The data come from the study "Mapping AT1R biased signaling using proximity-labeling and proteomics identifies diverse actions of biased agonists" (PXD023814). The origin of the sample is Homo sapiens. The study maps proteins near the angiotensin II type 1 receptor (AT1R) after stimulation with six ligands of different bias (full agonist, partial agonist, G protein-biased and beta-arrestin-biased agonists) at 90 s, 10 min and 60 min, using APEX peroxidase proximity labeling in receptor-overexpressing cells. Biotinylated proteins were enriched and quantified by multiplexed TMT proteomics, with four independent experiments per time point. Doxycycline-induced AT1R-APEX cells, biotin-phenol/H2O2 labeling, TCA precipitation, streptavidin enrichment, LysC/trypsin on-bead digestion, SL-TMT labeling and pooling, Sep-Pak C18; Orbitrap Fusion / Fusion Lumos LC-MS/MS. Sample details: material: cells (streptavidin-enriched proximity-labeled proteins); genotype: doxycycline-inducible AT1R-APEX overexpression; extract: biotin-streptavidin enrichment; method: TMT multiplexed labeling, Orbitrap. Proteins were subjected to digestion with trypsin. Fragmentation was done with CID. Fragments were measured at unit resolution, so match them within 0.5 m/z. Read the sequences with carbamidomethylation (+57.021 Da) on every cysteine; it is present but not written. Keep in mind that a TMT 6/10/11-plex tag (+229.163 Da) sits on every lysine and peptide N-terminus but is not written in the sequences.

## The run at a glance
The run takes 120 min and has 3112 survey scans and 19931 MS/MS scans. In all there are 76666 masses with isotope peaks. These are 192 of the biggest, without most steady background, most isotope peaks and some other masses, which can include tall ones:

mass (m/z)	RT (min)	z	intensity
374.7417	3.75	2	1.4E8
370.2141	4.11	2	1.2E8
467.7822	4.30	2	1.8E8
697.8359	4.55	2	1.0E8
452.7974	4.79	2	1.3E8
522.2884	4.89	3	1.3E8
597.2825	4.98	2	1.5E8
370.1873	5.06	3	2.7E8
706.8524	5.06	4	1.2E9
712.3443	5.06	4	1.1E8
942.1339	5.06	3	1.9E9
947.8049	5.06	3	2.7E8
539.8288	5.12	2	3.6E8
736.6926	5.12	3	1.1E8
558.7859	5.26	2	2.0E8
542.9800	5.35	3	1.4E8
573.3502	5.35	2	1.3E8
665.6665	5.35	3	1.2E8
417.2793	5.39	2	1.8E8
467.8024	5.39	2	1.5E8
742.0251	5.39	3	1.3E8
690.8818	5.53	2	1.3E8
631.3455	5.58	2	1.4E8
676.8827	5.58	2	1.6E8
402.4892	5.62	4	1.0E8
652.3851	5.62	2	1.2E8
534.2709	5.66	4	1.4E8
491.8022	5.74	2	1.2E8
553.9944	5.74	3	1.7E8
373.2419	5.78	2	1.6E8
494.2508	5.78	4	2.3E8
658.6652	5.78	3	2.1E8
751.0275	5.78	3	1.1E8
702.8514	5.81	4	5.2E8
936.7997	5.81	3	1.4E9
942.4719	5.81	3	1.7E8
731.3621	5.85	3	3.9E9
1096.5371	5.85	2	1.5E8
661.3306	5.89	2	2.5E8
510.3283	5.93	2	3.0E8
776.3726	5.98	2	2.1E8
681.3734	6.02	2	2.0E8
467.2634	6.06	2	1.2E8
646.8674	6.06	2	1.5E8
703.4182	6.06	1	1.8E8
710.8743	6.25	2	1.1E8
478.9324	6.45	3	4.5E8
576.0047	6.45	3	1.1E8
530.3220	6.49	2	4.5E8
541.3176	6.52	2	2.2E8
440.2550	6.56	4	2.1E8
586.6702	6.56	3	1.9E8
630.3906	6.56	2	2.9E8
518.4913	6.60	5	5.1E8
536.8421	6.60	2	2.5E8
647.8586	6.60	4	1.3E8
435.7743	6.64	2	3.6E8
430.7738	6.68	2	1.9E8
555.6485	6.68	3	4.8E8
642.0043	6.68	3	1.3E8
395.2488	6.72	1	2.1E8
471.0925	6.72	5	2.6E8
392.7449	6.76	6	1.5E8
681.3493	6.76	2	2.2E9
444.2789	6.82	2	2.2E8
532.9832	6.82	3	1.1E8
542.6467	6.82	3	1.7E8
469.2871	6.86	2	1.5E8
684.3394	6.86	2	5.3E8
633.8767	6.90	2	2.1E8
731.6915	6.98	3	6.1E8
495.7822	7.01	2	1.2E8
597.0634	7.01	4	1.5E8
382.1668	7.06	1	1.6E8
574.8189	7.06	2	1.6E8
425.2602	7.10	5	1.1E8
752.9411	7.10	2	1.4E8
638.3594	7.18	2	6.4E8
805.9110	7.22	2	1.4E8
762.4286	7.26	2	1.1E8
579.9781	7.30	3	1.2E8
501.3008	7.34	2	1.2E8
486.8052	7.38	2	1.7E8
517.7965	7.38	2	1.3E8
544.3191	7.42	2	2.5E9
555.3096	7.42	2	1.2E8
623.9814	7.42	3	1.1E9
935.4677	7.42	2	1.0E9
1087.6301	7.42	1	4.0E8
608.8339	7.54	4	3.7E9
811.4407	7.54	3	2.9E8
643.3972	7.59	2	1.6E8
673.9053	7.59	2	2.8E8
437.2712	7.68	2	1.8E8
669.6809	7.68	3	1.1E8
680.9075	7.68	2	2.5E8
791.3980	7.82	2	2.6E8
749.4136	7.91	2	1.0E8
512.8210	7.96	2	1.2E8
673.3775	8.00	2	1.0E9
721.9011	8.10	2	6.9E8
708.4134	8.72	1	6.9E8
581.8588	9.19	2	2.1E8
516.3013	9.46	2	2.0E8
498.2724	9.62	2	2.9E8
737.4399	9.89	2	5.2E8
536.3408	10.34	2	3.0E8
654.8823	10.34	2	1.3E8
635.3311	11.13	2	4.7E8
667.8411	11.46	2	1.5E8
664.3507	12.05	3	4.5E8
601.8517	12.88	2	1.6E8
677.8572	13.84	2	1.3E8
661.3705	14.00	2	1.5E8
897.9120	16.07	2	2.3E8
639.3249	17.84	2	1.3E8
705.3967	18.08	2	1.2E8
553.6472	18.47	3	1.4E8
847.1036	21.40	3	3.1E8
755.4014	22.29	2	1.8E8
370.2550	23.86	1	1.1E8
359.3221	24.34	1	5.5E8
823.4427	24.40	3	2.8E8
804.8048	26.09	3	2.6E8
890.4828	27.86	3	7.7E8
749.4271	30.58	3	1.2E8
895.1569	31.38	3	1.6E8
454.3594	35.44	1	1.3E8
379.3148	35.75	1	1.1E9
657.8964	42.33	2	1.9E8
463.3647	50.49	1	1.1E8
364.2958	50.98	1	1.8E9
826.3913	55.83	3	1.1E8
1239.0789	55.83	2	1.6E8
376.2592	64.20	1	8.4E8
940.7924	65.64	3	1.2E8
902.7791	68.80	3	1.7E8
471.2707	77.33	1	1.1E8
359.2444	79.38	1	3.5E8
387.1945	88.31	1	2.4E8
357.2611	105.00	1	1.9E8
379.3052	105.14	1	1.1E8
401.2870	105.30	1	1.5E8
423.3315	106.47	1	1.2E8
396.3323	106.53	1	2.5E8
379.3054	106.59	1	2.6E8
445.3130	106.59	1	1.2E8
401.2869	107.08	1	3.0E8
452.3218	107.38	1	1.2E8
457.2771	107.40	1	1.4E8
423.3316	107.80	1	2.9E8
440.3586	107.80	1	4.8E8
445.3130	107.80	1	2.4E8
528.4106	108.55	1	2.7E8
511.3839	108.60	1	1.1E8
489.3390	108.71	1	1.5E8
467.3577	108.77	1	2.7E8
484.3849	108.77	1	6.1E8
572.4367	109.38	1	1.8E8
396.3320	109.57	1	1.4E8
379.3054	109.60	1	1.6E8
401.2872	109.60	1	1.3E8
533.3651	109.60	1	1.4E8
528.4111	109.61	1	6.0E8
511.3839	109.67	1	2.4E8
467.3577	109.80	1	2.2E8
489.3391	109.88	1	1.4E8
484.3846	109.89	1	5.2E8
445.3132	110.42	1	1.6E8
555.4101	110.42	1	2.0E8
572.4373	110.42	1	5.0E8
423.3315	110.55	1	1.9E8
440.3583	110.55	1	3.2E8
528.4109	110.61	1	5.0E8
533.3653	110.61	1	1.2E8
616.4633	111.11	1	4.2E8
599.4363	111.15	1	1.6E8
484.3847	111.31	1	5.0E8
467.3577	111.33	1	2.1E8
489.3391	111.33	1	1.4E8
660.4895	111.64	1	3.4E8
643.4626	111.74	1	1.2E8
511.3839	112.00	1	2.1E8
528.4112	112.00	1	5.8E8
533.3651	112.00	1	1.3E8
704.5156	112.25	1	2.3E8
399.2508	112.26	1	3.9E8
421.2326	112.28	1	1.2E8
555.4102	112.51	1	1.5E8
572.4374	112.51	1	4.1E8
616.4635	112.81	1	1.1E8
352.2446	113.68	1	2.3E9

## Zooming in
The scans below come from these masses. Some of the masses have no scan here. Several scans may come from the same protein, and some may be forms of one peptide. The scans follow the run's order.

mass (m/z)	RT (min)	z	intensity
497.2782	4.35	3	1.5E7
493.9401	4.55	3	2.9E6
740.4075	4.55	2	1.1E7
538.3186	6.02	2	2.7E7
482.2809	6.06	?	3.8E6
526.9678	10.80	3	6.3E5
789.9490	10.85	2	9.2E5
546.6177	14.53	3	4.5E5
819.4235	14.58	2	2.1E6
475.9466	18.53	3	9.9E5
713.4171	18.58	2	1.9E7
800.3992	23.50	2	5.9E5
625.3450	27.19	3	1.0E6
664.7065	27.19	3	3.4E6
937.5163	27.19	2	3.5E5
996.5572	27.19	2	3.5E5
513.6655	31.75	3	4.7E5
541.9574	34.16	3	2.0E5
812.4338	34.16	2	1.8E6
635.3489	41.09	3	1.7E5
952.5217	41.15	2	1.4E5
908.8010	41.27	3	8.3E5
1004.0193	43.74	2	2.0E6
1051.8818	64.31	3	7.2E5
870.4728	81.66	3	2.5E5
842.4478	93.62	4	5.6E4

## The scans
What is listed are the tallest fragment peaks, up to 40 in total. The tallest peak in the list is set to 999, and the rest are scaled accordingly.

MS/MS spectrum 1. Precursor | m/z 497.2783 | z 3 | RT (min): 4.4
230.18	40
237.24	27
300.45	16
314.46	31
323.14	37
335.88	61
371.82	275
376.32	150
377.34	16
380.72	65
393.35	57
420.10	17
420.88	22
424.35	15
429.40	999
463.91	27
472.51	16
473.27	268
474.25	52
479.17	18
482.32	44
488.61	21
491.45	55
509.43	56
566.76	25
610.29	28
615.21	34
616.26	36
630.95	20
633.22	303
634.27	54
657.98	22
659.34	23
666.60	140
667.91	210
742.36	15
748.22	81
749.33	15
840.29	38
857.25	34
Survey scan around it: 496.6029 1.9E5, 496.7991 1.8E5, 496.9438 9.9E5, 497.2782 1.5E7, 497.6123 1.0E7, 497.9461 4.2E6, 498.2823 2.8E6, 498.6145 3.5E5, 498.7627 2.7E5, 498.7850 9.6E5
Call: RIQDDCPK, probability 99%
Source protein: Type-1 angiotensin II receptor (AGTR1, P30556)
Fragment assignments:
230.18	40	unknown
237.24	27	y2++
300.45	16	unknown
314.46	31	unknown
323.14	37	unknown
335.88	61	unknown
371.82	275	b4++
376.32	150	y1
377.34	16	y1 iso1
380.72	65	unknown
393.35	57	unknown
420.10	17	unknown
420.88	22	unknown
424.35	15	unknown
429.40	999	b5++
463.91	27	unknown
472.51	16	unknown
473.27	268	y2
474.25	52	y2 iso1
479.17	18	unknown
482.32	44	unknown
488.61	21	unknown
491.45	55	unknown
509.43	56	b6++
566.76	25	unknown
610.29	28	b3-NH3
615.21	34	y3-H2O
616.26	36	y3-NH3
630.95	20	unknown
633.22	303	y3
634.27	54	y3 iso1
657.98	22	unknown
659.34	23	unknown
666.60	140	unknown
667.91	210	unknown
742.36	15	b4
748.22	81	y4
749.33	15	y4 iso1
840.29	38	unknown
857.25	34	b5

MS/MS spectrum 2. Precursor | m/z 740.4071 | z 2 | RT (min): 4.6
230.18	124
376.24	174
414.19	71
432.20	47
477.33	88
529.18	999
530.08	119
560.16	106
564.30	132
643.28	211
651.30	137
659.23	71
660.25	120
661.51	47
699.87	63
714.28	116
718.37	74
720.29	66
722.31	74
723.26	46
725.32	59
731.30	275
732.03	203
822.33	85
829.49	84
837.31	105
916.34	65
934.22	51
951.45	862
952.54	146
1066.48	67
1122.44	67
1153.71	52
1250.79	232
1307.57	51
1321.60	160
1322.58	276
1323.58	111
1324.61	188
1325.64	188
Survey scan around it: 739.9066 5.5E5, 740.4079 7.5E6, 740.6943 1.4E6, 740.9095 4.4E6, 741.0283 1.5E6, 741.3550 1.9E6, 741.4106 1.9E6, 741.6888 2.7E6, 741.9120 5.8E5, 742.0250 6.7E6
Call: PSDNVSSSTK, probability 99%
Source protein: Type-1 angiotensin II receptor (AGTR1, P30556)
Fragment assignments:
230.18	124	unknown
376.24	174	y1
414.19	71	b2
432.20	47	unknown
477.33	88	y2
529.18	999	b3
530.08	119	b3 iso1
560.16	106	unknown
564.30	132	y3
643.28	211	b4
651.30	137	y4
659.23	71	unknown
660.25	120	unknown
661.51	47	unknown
699.87	63	unknown
714.28	116	unknown
718.37	74	unknown
720.29	66	y5-H2O
722.31	74	unknown
723.26	46	unknown
725.32	59	b5-NH3
731.30	275	precursor-H2O++
732.03	203	unknown
822.33	85	unknown
829.49	84	b6
837.31	105	y6
916.34	65	b7
934.22	51	unknown
951.45	862	y7
952.54	146	y7 iso1
1066.48	67	y8
1122.44	67	unknown
1153.71	52	y9
1250.79	232	unknown
1307.57	51	unknown
1321.60	160	unknown
1322.58	276	unknown
1323.58	111	unknown
1324.61	188	unknown
1325.64	188	unknown

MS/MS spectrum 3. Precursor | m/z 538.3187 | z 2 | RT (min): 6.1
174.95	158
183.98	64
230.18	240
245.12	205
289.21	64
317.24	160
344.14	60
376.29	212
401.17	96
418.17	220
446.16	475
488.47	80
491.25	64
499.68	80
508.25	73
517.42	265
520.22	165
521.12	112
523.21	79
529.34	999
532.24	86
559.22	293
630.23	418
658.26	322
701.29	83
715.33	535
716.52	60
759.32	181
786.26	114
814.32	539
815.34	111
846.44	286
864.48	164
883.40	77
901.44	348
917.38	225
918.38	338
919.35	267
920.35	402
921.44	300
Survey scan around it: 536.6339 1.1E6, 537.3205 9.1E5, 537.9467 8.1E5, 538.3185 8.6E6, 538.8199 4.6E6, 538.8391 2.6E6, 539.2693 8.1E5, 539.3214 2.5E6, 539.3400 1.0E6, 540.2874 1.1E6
Call: SEIVGVSR, probability 99%
Source protein: Plakophilin-2 (PKP2, Q99959)
Fragment assignments:
174.95	158	y1
183.98	64	unknown
230.18	240	unknown
245.12	205	y2-NH3
289.21	64	a1
317.24	160	b1
344.14	60	y3-NH3
376.29	212	unknown
401.17	96	y4-NH3
418.17	220	y4 or a2
446.16	475	b2
488.47	80	unknown
491.25	64	unknown
499.68	80	unknown
508.25	73	unknown
517.42	265	unknown
520.22	165	unknown
521.12	112	unknown
523.21	79	unknown
529.34	999	precursor-H2O++
532.24	86	unknown
559.22	293	b3
630.23	418	y6
658.26	322	b4
701.29	83	unknown
715.33	535	b5
716.52	60	b5 iso1
759.32	181	y7
786.26	114	unknown
814.32	539	b6
815.34	111	b6 iso1
846.44	286	unknown
864.48	164	unknown
883.40	77	b7-H2O
901.44	348	b7
917.38	225	unknown
918.38	338	unknown
919.35	267	unknown
920.35	402	unknown
921.44	300	unknown

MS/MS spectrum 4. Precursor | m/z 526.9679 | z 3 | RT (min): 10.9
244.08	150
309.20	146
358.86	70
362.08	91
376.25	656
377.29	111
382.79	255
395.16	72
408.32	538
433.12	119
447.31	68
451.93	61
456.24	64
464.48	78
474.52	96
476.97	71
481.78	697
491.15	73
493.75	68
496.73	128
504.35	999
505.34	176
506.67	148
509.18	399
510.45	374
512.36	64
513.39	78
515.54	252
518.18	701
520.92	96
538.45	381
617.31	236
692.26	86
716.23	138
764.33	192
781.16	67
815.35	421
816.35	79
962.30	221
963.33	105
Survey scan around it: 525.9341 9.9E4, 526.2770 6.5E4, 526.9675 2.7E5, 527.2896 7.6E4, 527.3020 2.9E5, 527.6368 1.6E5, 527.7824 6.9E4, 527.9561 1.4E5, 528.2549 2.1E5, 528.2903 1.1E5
Call: DDQQVFIQK, probability 99%
Source protein: BTB/POZ domain-containing protein KCTD3 (KCTD3, Q9Y597) (or a close relative)
Fragment assignments:
244.08	150	unknown
309.20	146	y3++
358.86	70	b4++
362.08	91	unknown
376.25	656	y1
377.29	111	y1 iso1
382.79	255	y4++
395.16	72	unknown
408.32	538	b5++
433.12	119	unknown
447.31	68	unknown
451.93	61	unknown
456.24	64	unknown
464.48	78	unknown
474.52	96	unknown
476.97	71	unknown
481.78	697	b6++
491.15	73	unknown
493.75	68	unknown
496.73	128	y6++
504.35	999	y2
505.34	176	y2 iso1
506.67	148	unknown
509.18	399	unknown
510.45	374	unknown
512.36	64	unknown
513.39	78	unknown
515.54	252	unknown
518.18	701	unknown
520.92	96	precursor-H2O+++
538.45	381	b7++
617.31	236	y3
692.26	86	unknown
716.23	138	b4
764.33	192	y4
781.16	67	unknown
815.35	421	b5
816.35	79	b5 iso1
962.30	221	b6
963.33	105	b6 iso1

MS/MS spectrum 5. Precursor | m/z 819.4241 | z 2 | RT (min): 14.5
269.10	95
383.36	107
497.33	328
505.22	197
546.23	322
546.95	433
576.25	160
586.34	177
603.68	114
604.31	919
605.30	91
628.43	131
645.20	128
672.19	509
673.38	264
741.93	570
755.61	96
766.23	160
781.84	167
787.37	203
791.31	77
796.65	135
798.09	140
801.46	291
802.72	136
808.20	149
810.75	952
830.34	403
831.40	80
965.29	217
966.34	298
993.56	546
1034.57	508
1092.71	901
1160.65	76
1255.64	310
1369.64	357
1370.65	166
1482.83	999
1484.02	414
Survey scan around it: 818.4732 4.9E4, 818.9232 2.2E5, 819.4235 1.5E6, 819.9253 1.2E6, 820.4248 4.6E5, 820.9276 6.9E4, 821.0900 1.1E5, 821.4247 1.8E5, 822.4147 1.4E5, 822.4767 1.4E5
Call: TSSVPEYVYNLH, probability 99%
Source protein: Plakophilin-2 (PKP2, Q99959)
Fragment assignments:
269.10	95	y2
383.36	107	y3
497.33	328	unknown
505.22	197	b3
546.23	322	y4
546.95	433	unknown
576.25	160	a4
586.34	177	b4-H2O
603.68	114	unknown
604.31	919	b4
605.30	91	b4 iso1
628.43	131	y5-NH3
645.20	128	y5
672.19	509	unknown
673.38	264	unknown
741.93	570	unknown
755.61	96	unknown
766.23	160	unknown
781.84	167	unknown
787.37	203	unknown
791.31	77	y6-NH3
796.65	135	unknown
798.09	140	unknown
801.46	291	unknown
802.72	136	unknown
808.20	149	y6
810.75	952	precursor-H2O++
830.34	403	b6
831.40	80	b6 iso1
965.29	217	unknown
966.34	298	unknown
993.56	546	b7
1034.57	508	y8
1092.71	901	b8
1160.65	76	unknown
1255.64	310	b9
1369.64	357	b10
1370.65	166	b10 iso1
1482.83	999	b11
1484.02	414	b11 iso1

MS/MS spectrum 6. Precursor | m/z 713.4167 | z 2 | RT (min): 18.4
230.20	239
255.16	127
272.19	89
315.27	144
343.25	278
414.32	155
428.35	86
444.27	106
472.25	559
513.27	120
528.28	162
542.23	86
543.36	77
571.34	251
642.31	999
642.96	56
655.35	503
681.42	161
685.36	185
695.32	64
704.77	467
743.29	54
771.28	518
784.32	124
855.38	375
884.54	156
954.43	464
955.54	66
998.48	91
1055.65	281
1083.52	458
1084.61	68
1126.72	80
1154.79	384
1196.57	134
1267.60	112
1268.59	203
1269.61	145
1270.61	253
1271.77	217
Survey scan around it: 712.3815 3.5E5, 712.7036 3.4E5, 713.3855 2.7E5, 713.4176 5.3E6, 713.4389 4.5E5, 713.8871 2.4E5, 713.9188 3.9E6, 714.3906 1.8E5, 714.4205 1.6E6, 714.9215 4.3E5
Call: LEVAELNGVPR, probability 99%
Source protein: Plakophilin-2 (PKP2, Q99959)
Fragment assignments:
230.20	239	unknown
255.16	127	y2-NH3
272.19	89	y2
315.27	144	a1
343.25	278	b1
414.32	155	unknown
428.35	86	y4 or y8++
444.27	106	a2
472.25	559	b2
513.27	120	unknown
528.28	162	unknown
542.23	86	y5
543.36	77	unknown
571.34	251	b3
642.31	999	b4
642.96	56	unknown
655.35	503	y6
681.42	161	unknown
685.36	185	unknown
695.32	64	unknown
704.77	467	precursor-H2O++
743.29	54	a5
771.28	518	b5
784.32	124	y7
855.38	375	y8
884.54	156	b6
954.43	464	y9
955.54	66	y9 iso1
998.48	91	b7
1055.65	281	b8
1083.52	458	y10
1084.61	68	y10 iso1
1126.72	80	a9
1154.79	384	b9
1196.57	134	unknown
1267.60	112	unknown
1268.59	203	unknown
1269.61	145	unknown
1270.61	253	unknown
1271.77	217	unknown

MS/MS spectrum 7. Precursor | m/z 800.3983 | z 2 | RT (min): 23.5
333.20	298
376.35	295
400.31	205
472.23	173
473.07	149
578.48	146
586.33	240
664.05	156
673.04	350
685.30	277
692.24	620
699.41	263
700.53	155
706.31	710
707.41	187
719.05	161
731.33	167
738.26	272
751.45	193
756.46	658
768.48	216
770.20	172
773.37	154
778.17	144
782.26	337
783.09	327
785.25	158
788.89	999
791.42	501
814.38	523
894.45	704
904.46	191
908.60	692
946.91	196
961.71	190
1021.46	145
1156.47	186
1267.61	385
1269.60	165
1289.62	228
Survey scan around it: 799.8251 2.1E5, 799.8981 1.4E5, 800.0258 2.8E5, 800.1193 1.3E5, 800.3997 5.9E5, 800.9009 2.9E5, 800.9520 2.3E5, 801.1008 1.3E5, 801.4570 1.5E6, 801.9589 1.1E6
Call: TIFDSDLMDSAR, probability 99%
Source protein: Protein TMEPAI (PMEPA1, Q969W9)
Fragment assignments:
333.20	298	y3
376.35	295	unknown
400.31	205	unknown
472.23	173	unknown
473.07	149	unknown
578.48	146	unknown
586.33	240	unknown
664.05	156	unknown
673.04	350	unknown
685.30	277	unknown
692.24	620	y6
699.41	263	unknown
700.53	155	unknown
706.31	710	b4
707.41	187	b4 iso1
719.05	161	unknown
731.33	167	unknown
738.26	272	unknown
751.45	193	unknown
756.46	658	unknown
768.48	216	unknown
770.20	172	unknown
773.37	154	unknown
778.17	144	unknown
782.26	337	unknown
783.09	327	unknown
785.25	158	unknown
788.89	999	unknown
791.42	501	precursor-H2O++
814.38	523	unknown
894.45	704	y8
904.46	191	unknown
908.60	692	b6
946.91	196	unknown
961.71	190	unknown
1021.46	145	b7
1156.47	186	y10
1267.61	385	b9
1269.60	165	y11
1289.62	228	unknown

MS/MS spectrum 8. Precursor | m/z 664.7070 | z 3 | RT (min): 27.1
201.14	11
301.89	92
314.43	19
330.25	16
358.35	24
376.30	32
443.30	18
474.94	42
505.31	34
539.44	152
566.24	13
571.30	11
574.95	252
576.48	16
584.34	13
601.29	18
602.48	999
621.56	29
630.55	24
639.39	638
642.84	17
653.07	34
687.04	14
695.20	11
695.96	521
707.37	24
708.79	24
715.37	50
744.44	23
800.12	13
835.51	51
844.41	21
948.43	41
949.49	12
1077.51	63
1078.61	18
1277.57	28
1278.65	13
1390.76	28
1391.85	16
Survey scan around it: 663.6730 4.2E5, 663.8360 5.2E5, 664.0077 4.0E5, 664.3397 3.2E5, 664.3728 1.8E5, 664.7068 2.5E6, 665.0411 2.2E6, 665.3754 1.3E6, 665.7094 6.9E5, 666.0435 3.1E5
Call: NLSYQLEAELPEK, probability 99%
Source protein: Plakophilin-2 (PKP2, Q99959)
Fragment assignments:
201.14	11	unknown
301.89	92	y3++
314.43	19	unknown
330.25	16	unknown
358.35	24	unknown
376.30	32	y1
443.30	18	unknown
474.94	42	b6++
505.31	34	y2
539.44	152	b7++
566.24	13	unknown
571.30	11	unknown
574.95	252	b8++
576.48	16	unknown
584.34	13	unknown
601.29	18	unknown
602.48	999	y3
621.56	29	unknown
630.55	24	b9-H2O++
639.39	638	b9++
642.84	17	unknown
653.07	34	unknown
687.04	14	unknown
695.20	11	unknown
695.96	521	b10++
707.37	24	b4
708.79	24	unknown
715.37	50	y4
744.44	23	b11++
800.12	13	unknown
835.51	51	b5
844.41	21	y5
948.43	41	b6
949.49	12	b6 iso1
1077.51	63	b7
1078.61	18	b7 iso1
1277.57	28	b9
1278.65	13	b9 iso1
1390.76	28	b10
1391.85	16	b10 iso1

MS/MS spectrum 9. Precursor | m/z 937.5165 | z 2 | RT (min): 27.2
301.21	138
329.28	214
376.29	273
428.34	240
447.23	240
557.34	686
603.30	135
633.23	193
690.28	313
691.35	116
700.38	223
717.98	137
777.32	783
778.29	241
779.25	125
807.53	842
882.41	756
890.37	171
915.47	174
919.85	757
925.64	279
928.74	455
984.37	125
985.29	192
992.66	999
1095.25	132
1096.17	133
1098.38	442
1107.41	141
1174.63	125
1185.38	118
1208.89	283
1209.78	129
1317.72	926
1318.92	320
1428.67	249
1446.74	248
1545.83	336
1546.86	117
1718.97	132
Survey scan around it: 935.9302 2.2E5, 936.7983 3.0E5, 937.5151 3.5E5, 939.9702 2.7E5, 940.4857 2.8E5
Call: VVEPLDYENVIAQR, probability 90%
Source protein: Dedicator of cytokinesis protein 11 (DOCK11, Q5JSL3)
Fragment assignments:
301.21	138	a1
329.28	214	b1
376.29	273	unknown
428.34	240	b2
447.23	240	unknown
557.34	686	b3
603.30	135	unknown
633.23	193	unknown
690.28	313	unknown
691.35	116	unknown
700.38	223	y6
717.98	137	unknown
777.32	783	unknown
778.29	241	unknown
779.25	125	unknown
807.53	842	unknown
882.41	756	b6
890.37	171	unknown
915.47	174	unknown
919.85	757	unknown
925.64	279	unknown
928.74	455	precursor-H2O++
984.37	125	unknown
985.29	192	unknown
992.66	999	y8
1095.25	132	unknown
1096.17	133	unknown
1098.38	442	unknown
1107.41	141	unknown
1174.63	125	b8
1185.38	118	unknown
1208.89	283	unknown
1209.78	129	unknown
1317.72	926	y11
1318.92	320	y11 iso1
1428.67	249	y12-H2O
1446.74	248	y12
1545.83	336	y13
1546.86	117	y13 iso1
1718.97	132	unknown

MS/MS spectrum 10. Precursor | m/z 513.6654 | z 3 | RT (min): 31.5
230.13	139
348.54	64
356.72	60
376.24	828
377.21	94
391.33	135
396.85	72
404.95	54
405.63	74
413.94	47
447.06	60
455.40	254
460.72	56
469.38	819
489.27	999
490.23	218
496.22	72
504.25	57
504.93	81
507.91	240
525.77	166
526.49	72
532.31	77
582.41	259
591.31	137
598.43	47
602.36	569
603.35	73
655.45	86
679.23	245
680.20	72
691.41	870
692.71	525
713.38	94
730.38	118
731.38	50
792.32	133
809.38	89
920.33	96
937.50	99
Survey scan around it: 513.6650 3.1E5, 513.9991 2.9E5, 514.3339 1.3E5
Call: RYFLQLLK, probability 99%
Source protein: Type-1 angiotensin II receptor (AGTR1, P30556)
Fragment assignments:
230.13	139	unknown
348.54	64	b3++
356.72	60	y4-H2O++
376.24	828	y1
377.21	94	y1 iso1
391.33	135	unknown
396.85	72	unknown
404.95	54	unknown
405.63	74	b4++
413.94	47	unknown
447.06	60	unknown
455.40	254	unknown
460.72	56	unknown
469.38	819	b5++
489.27	999	y2
490.23	218	y2 iso1
496.22	72	y6++
504.25	57	unknown
504.93	81	unknown
507.91	240	precursor-H2O+++
525.77	166	b6++
526.49	72	unknown
532.31	77	b2-NH3
582.41	259	b7++
591.31	137	unknown
598.43	47	unknown
602.36	569	y3
603.35	73	y3 iso1
655.45	86	unknown
679.23	245	b3-NH3
680.20	72	b3-NH3 iso1
691.41	870	unknown
692.71	525	unknown
713.38	94	y4-NH3
730.38	118	y4
731.38	50	y4 iso1
792.32	133	unknown
809.38	89	b4
920.33	96	unknown
937.50	99	b5

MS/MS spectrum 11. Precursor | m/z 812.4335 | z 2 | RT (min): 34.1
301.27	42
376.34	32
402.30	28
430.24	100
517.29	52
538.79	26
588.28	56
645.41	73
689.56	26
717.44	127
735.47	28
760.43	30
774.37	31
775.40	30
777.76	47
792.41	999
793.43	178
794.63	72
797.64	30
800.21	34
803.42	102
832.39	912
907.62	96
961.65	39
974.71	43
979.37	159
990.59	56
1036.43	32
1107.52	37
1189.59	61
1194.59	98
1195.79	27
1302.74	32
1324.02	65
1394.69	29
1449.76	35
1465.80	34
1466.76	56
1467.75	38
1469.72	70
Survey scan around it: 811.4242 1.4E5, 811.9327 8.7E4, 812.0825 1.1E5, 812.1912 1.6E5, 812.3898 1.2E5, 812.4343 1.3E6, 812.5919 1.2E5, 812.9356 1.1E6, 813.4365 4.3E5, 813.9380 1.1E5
Call: AESAEDFPILFR, probability 99%
Source protein: Acetyl-CoA carboxylase 2 (ACACB, O00763)
Fragment assignments:
301.27	42	b1
376.34	32	unknown
402.30	28	a2
430.24	100	b2
517.29	52	b3
538.79	26	unknown
588.28	56	b4
645.41	73	y5
689.56	26	unknown
717.44	127	b5
735.47	28	unknown
760.43	30	unknown
774.37	31	y6-H2O
775.40	30	unknown
777.76	47	unknown
792.41	999	y6
793.43	178	y6 iso1
794.63	72	unknown
797.64	30	unknown
800.21	34	unknown
803.42	102	precursor-H2O++
832.39	912	b6
907.62	96	y7
961.65	39	unknown
974.71	43	unknown
979.37	159	b7
990.59	56	unknown
1036.43	32	y8
1107.52	37	y9
1189.59	61	b9
1194.59	98	y10
1195.79	27	y10 iso1
1302.74	32	b10
1324.02	65	unknown
1394.69	29	unknown
1449.76	35	b11
1465.80	34	unknown
1466.76	56	unknown
1467.75	38	unknown
1469.72	70	unknown

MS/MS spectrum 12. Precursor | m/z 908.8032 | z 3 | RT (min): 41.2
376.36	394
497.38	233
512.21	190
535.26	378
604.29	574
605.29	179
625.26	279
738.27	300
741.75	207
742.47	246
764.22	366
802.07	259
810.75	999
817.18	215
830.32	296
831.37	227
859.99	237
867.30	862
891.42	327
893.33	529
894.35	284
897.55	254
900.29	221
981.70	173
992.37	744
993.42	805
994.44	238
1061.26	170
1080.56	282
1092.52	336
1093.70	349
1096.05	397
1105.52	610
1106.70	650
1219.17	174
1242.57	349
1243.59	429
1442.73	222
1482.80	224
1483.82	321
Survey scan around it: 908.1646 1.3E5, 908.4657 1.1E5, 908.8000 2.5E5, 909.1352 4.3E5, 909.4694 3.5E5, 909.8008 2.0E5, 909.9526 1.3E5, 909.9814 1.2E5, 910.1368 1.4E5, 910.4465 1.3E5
Compared with scan 5, the neutral mass is about 1086.55 Da heavier. Shared peaks include scan 5's b4, b6, b7, b8 and b11.
Call: TSSVPEYVYNLHLVENDFVGGR, probability 90%
Source protein: Plakophilin-2 (PKP2, Q99959)
Fragment assignments:
376.36	394	unknown
497.38	233	unknown
512.21	190	unknown
535.26	378	y5
604.29	574	b4
605.29	179	b4 iso1
625.26	279	unknown
738.27	300	unknown
741.75	207	b11++
742.47	246	unknown
764.22	366	y7
802.07	259	unknown
810.75	999	b12++
817.18	215	y14++
830.32	296	b6
831.37	227	unknown
859.99	237	unknown
867.30	862	b13++
891.42	327	unknown
893.33	529	y8
894.35	284	y8 iso1
897.55	254	unknown
900.29	221	unknown
981.70	173	unknown
992.37	744	y9
993.42	805	b7
994.44	238	b7 iso1
1061.26	170	y18++
1080.56	282	unknown
1092.52	336	b8
1093.70	349	unknown
1096.05	397	b17++
1105.52	610	y10
1106.70	650	unknown
1219.17	174	unknown
1242.57	349	y11
1243.59	429	unknown
1442.73	222	unknown
1482.80	224	b11
1483.82	321	unknown

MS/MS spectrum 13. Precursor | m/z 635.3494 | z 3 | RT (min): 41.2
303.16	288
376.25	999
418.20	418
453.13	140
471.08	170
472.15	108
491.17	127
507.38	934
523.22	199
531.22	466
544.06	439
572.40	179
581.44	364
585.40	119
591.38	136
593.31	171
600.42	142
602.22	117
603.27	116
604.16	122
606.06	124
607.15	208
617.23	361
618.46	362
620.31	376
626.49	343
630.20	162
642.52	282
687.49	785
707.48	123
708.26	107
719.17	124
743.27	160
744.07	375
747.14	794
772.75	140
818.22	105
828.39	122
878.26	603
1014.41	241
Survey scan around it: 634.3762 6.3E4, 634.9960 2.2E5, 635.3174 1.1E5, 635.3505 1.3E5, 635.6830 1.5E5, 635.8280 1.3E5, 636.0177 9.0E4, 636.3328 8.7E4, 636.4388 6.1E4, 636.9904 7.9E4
Call: LEGIGEGEFLVLDQR, probability 99%
Source protein: Neurensin-2 (NRSN2, Q9GZP1)
Fragment assignments:
303.16	288	y2
376.25	999	unknown
418.20	418	y3
453.13	140	unknown
471.08	170	unknown
472.15	108	unknown
491.17	127	unknown
507.38	934	unknown
523.22	199	unknown
531.22	466	y4
544.06	439	unknown
572.40	179	b9-H2O++
581.44	364	b9++
585.40	119	unknown
591.38	136	unknown
593.31	171	unknown
600.42	142	unknown
602.22	117	unknown
603.27	116	unknown
604.16	122	unknown
606.06	124	unknown
607.15	208	unknown
617.23	361	unknown
618.46	362	unknown
620.31	376	unknown
626.49	343	unknown
630.20	162	y5
642.52	282	b4
687.49	785	b11++
707.48	123	unknown
708.26	107	unknown
719.17	124	unknown
743.27	160	y6
744.07	375	b12++
747.14	794	unknown
772.75	140	unknown
818.22	105	unknown
828.39	122	b6
878.26	603	unknown
1014.41	241	b8

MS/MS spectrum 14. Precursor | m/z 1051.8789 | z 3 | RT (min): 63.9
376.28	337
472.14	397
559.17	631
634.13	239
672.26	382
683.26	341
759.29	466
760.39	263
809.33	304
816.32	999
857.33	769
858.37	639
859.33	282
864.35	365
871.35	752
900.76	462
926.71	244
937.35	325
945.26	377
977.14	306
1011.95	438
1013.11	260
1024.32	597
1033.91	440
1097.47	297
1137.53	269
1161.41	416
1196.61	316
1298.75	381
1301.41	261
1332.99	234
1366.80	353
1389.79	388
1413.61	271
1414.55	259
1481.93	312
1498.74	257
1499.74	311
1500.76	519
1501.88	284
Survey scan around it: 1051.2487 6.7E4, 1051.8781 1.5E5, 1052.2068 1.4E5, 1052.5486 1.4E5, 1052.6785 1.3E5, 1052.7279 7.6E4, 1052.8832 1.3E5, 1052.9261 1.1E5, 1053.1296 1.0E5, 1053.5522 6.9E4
Call: GLVEENPEVAVDCVIYLSQHISPAER, probability 99%
Source protein: Acetyl-CoA carboxylase 2 (ACACB, O00763)
Fragment assignments:
376.28	337	unknown
472.14	397	y4
559.17	631	y5
634.13	239	unknown
672.26	382	y6
683.26	341	unknown
759.29	466	unknown
760.39	263	unknown
809.33	304	y7
816.32	999	unknown
857.33	769	unknown
858.37	639	unknown
859.33	282	unknown
864.35	365	unknown
871.35	752	b6
900.76	462	unknown
926.71	244	unknown
937.35	325	y8
945.26	377	unknown
977.14	306	unknown
1011.95	438	unknown
1013.11	260	unknown
1024.32	597	y9
1033.91	440	unknown
1097.47	297	b8
1137.53	269	y10
1161.41	416	unknown
1196.61	316	b9
1298.75	381	unknown
1301.41	261	unknown
1332.99	234	b22-H2O++ or b22-NH3++
1366.80	353	unknown
1389.79	388	unknown
1413.61	271	y12
1414.55	259	y12 iso1
1481.93	312	unknown
1498.74	257	unknown
1499.74	311	unknown
1500.76	519	unknown
1501.88	284	unknown

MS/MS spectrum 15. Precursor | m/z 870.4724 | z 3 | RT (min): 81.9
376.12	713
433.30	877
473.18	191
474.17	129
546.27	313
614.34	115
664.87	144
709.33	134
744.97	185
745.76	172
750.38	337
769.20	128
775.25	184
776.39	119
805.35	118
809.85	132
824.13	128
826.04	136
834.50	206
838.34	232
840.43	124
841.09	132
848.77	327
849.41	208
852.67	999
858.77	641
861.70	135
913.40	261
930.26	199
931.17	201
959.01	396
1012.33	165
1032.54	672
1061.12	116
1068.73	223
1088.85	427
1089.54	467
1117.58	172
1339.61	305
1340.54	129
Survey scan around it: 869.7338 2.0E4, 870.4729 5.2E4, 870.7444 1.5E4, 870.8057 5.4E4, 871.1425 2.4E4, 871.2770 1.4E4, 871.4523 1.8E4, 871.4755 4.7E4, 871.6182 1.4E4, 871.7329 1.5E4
Call: IAYFNNCLNPLFYGFLGK, probability 90%
Source protein: Type-1 angiotensin II receptor (AGTR1, P30556)
Fragment assignments:
376.12	713	y1
433.30	877	y2
473.18	191	unknown
474.17	129	unknown
546.27	313	y3
614.34	115	unknown
664.87	144	unknown
709.33	134	unknown
744.97	185	unknown
745.76	172	unknown
750.38	337	y5
769.20	128	unknown
775.25	184	b11++
776.39	119	unknown
805.35	118	unknown
809.85	132	unknown
824.13	128	unknown
826.04	136	unknown
834.50	206	unknown
838.34	232	b5
840.43	124	unknown
841.09	132	unknown
848.77	327	b12++
849.41	208	unknown
852.67	999	unknown
858.77	641	unknown
861.70	135	unknown
913.40	261	y6
930.26	199	b13++
931.17	201	unknown
959.01	396	b14++
1012.33	165	unknown
1032.54	672	b15++
1061.12	116	unknown
1068.73	223	unknown
1088.85	427	unknown
1089.54	467	b16++
1117.58	172	b17++
1339.61	305	b9
1340.54	129	b9 iso1

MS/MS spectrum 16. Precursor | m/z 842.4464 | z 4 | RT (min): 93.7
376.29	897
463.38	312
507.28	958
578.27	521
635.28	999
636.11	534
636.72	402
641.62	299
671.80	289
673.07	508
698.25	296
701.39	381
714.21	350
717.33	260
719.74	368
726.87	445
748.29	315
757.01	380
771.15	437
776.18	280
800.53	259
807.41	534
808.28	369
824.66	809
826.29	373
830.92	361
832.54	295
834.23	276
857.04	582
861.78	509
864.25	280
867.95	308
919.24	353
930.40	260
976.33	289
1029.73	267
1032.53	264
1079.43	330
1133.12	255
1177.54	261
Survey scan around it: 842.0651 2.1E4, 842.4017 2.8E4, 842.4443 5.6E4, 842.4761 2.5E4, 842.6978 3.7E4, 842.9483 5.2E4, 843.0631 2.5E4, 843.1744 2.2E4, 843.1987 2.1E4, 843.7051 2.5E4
Call: DPPVILYDEATSSLDSITEETILGAMK, probability 90%
Source protein: Iron-sulfur clusters transporter ABCB7, mitochondrial (ABCB7, O75027)
Fragment assignments:
376.29	897	y1
463.38	312	unknown
507.28	958	y2
578.27	521	y3
635.28	999	y4
636.11	534	y4 iso1
636.72	402	unknown
641.62	299	unknown
671.80	289	b10++
673.07	508	unknown
698.25	296	unknown
701.39	381	unknown
714.21	350	unknown
717.33	260	unknown
719.74	368	unknown
726.87	445	unknown
748.29	315	y5
757.01	380	unknown
771.15	437	unknown
776.18	280	unknown
800.53	259	b13-H2O++
807.41	534	unknown
808.28	369	unknown
824.66	809	unknown
826.29	373	unknown
830.92	361	unknown
832.54	295	unknown
834.23	276	unknown
857.04	582	b14-H2O++
861.78	509	unknown
864.25	280	b6
867.95	308	unknown
919.24	353	y15++
930.40	260	unknown
976.33	289	unknown
1029.73	267	unknown
1032.53	264	unknown
1079.43	330	unknown
1133.12	255	unknown
1177.54	261	unknown

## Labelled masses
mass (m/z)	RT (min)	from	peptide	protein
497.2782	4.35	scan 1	RIQDDCPK	AGTR1
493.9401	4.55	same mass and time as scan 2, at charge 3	PSDNVSSSTK	AGTR1
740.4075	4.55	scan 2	PSDNVSSSTK	AGTR1
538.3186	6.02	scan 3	SEIVGVSR	PKP2
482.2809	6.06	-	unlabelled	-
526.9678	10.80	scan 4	DDQQVFIQK	KCTD3 (or a close relative)
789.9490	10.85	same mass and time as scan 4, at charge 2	DDQQVFIQK	KCTD3 (or a close relative)
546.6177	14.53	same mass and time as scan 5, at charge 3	TSSVPEYVYNLH	PKP2
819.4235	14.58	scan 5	TSSVPEYVYNLH	PKP2
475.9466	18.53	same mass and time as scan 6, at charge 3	LEVAELNGVPR	PKP2
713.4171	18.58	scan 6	LEVAELNGVPR	PKP2
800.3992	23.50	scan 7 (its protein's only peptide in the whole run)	TIFDSDLMDSAR	PMEPA1 (rests on one peptide)
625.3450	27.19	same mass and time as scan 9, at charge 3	VVEPLDYENVIAQR	DOCK11
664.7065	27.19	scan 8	NLSYQLEAELPEK	PKP2
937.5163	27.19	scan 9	VVEPLDYENVIAQR	DOCK11
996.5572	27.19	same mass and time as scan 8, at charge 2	NLSYQLEAELPEK	PKP2
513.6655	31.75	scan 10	RYFLQLLK	AGTR1
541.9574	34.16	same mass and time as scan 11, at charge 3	AESAEDFPILFR	ACACB
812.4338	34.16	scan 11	AESAEDFPILFR	ACACB
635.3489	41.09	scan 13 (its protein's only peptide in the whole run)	LEGIGEGEFLVLDQR	NRSN2 (rests on one peptide)
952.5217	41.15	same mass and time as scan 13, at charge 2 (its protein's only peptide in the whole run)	LEGIGEGEFLVLDQR	NRSN2 (rests on one peptide)
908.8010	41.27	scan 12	TSSVPEYVYNLHLVENDFVGGR	PKP2
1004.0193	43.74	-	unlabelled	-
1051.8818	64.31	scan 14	GLVEENPEVAVDCVIYLSQHISPAER	ACACB
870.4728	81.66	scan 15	IAYFNNCLNPLFYGFLGK	AGTR1
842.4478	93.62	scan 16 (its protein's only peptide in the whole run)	DPPVILYDEATSSLDSITEETILGAMK	ABCB7 (rests on one peptide)

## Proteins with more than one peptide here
- Scans 1, 2, 10 and 15: 4 peptides of Type-1 angiotensin II receptor (AGTR1, P30556). These scans cover residues 13-20, 290-307, 311-318 and 341-350 of its 359 residues.
- Scans 3, 5, 6, 8 and 12: 5 peptides of Plakophilin-2 (PKP2, Q99959). These scans cover residues 80-101, 197-204, 431-441 and 613-625 of its 881 residues.
- Scans 11 and 14: 2 peptides of Acetyl-CoA carboxylase 2 (ACACB, O00763). These scans cover residues 467-478 and 2417-2442 of its 2458 residues.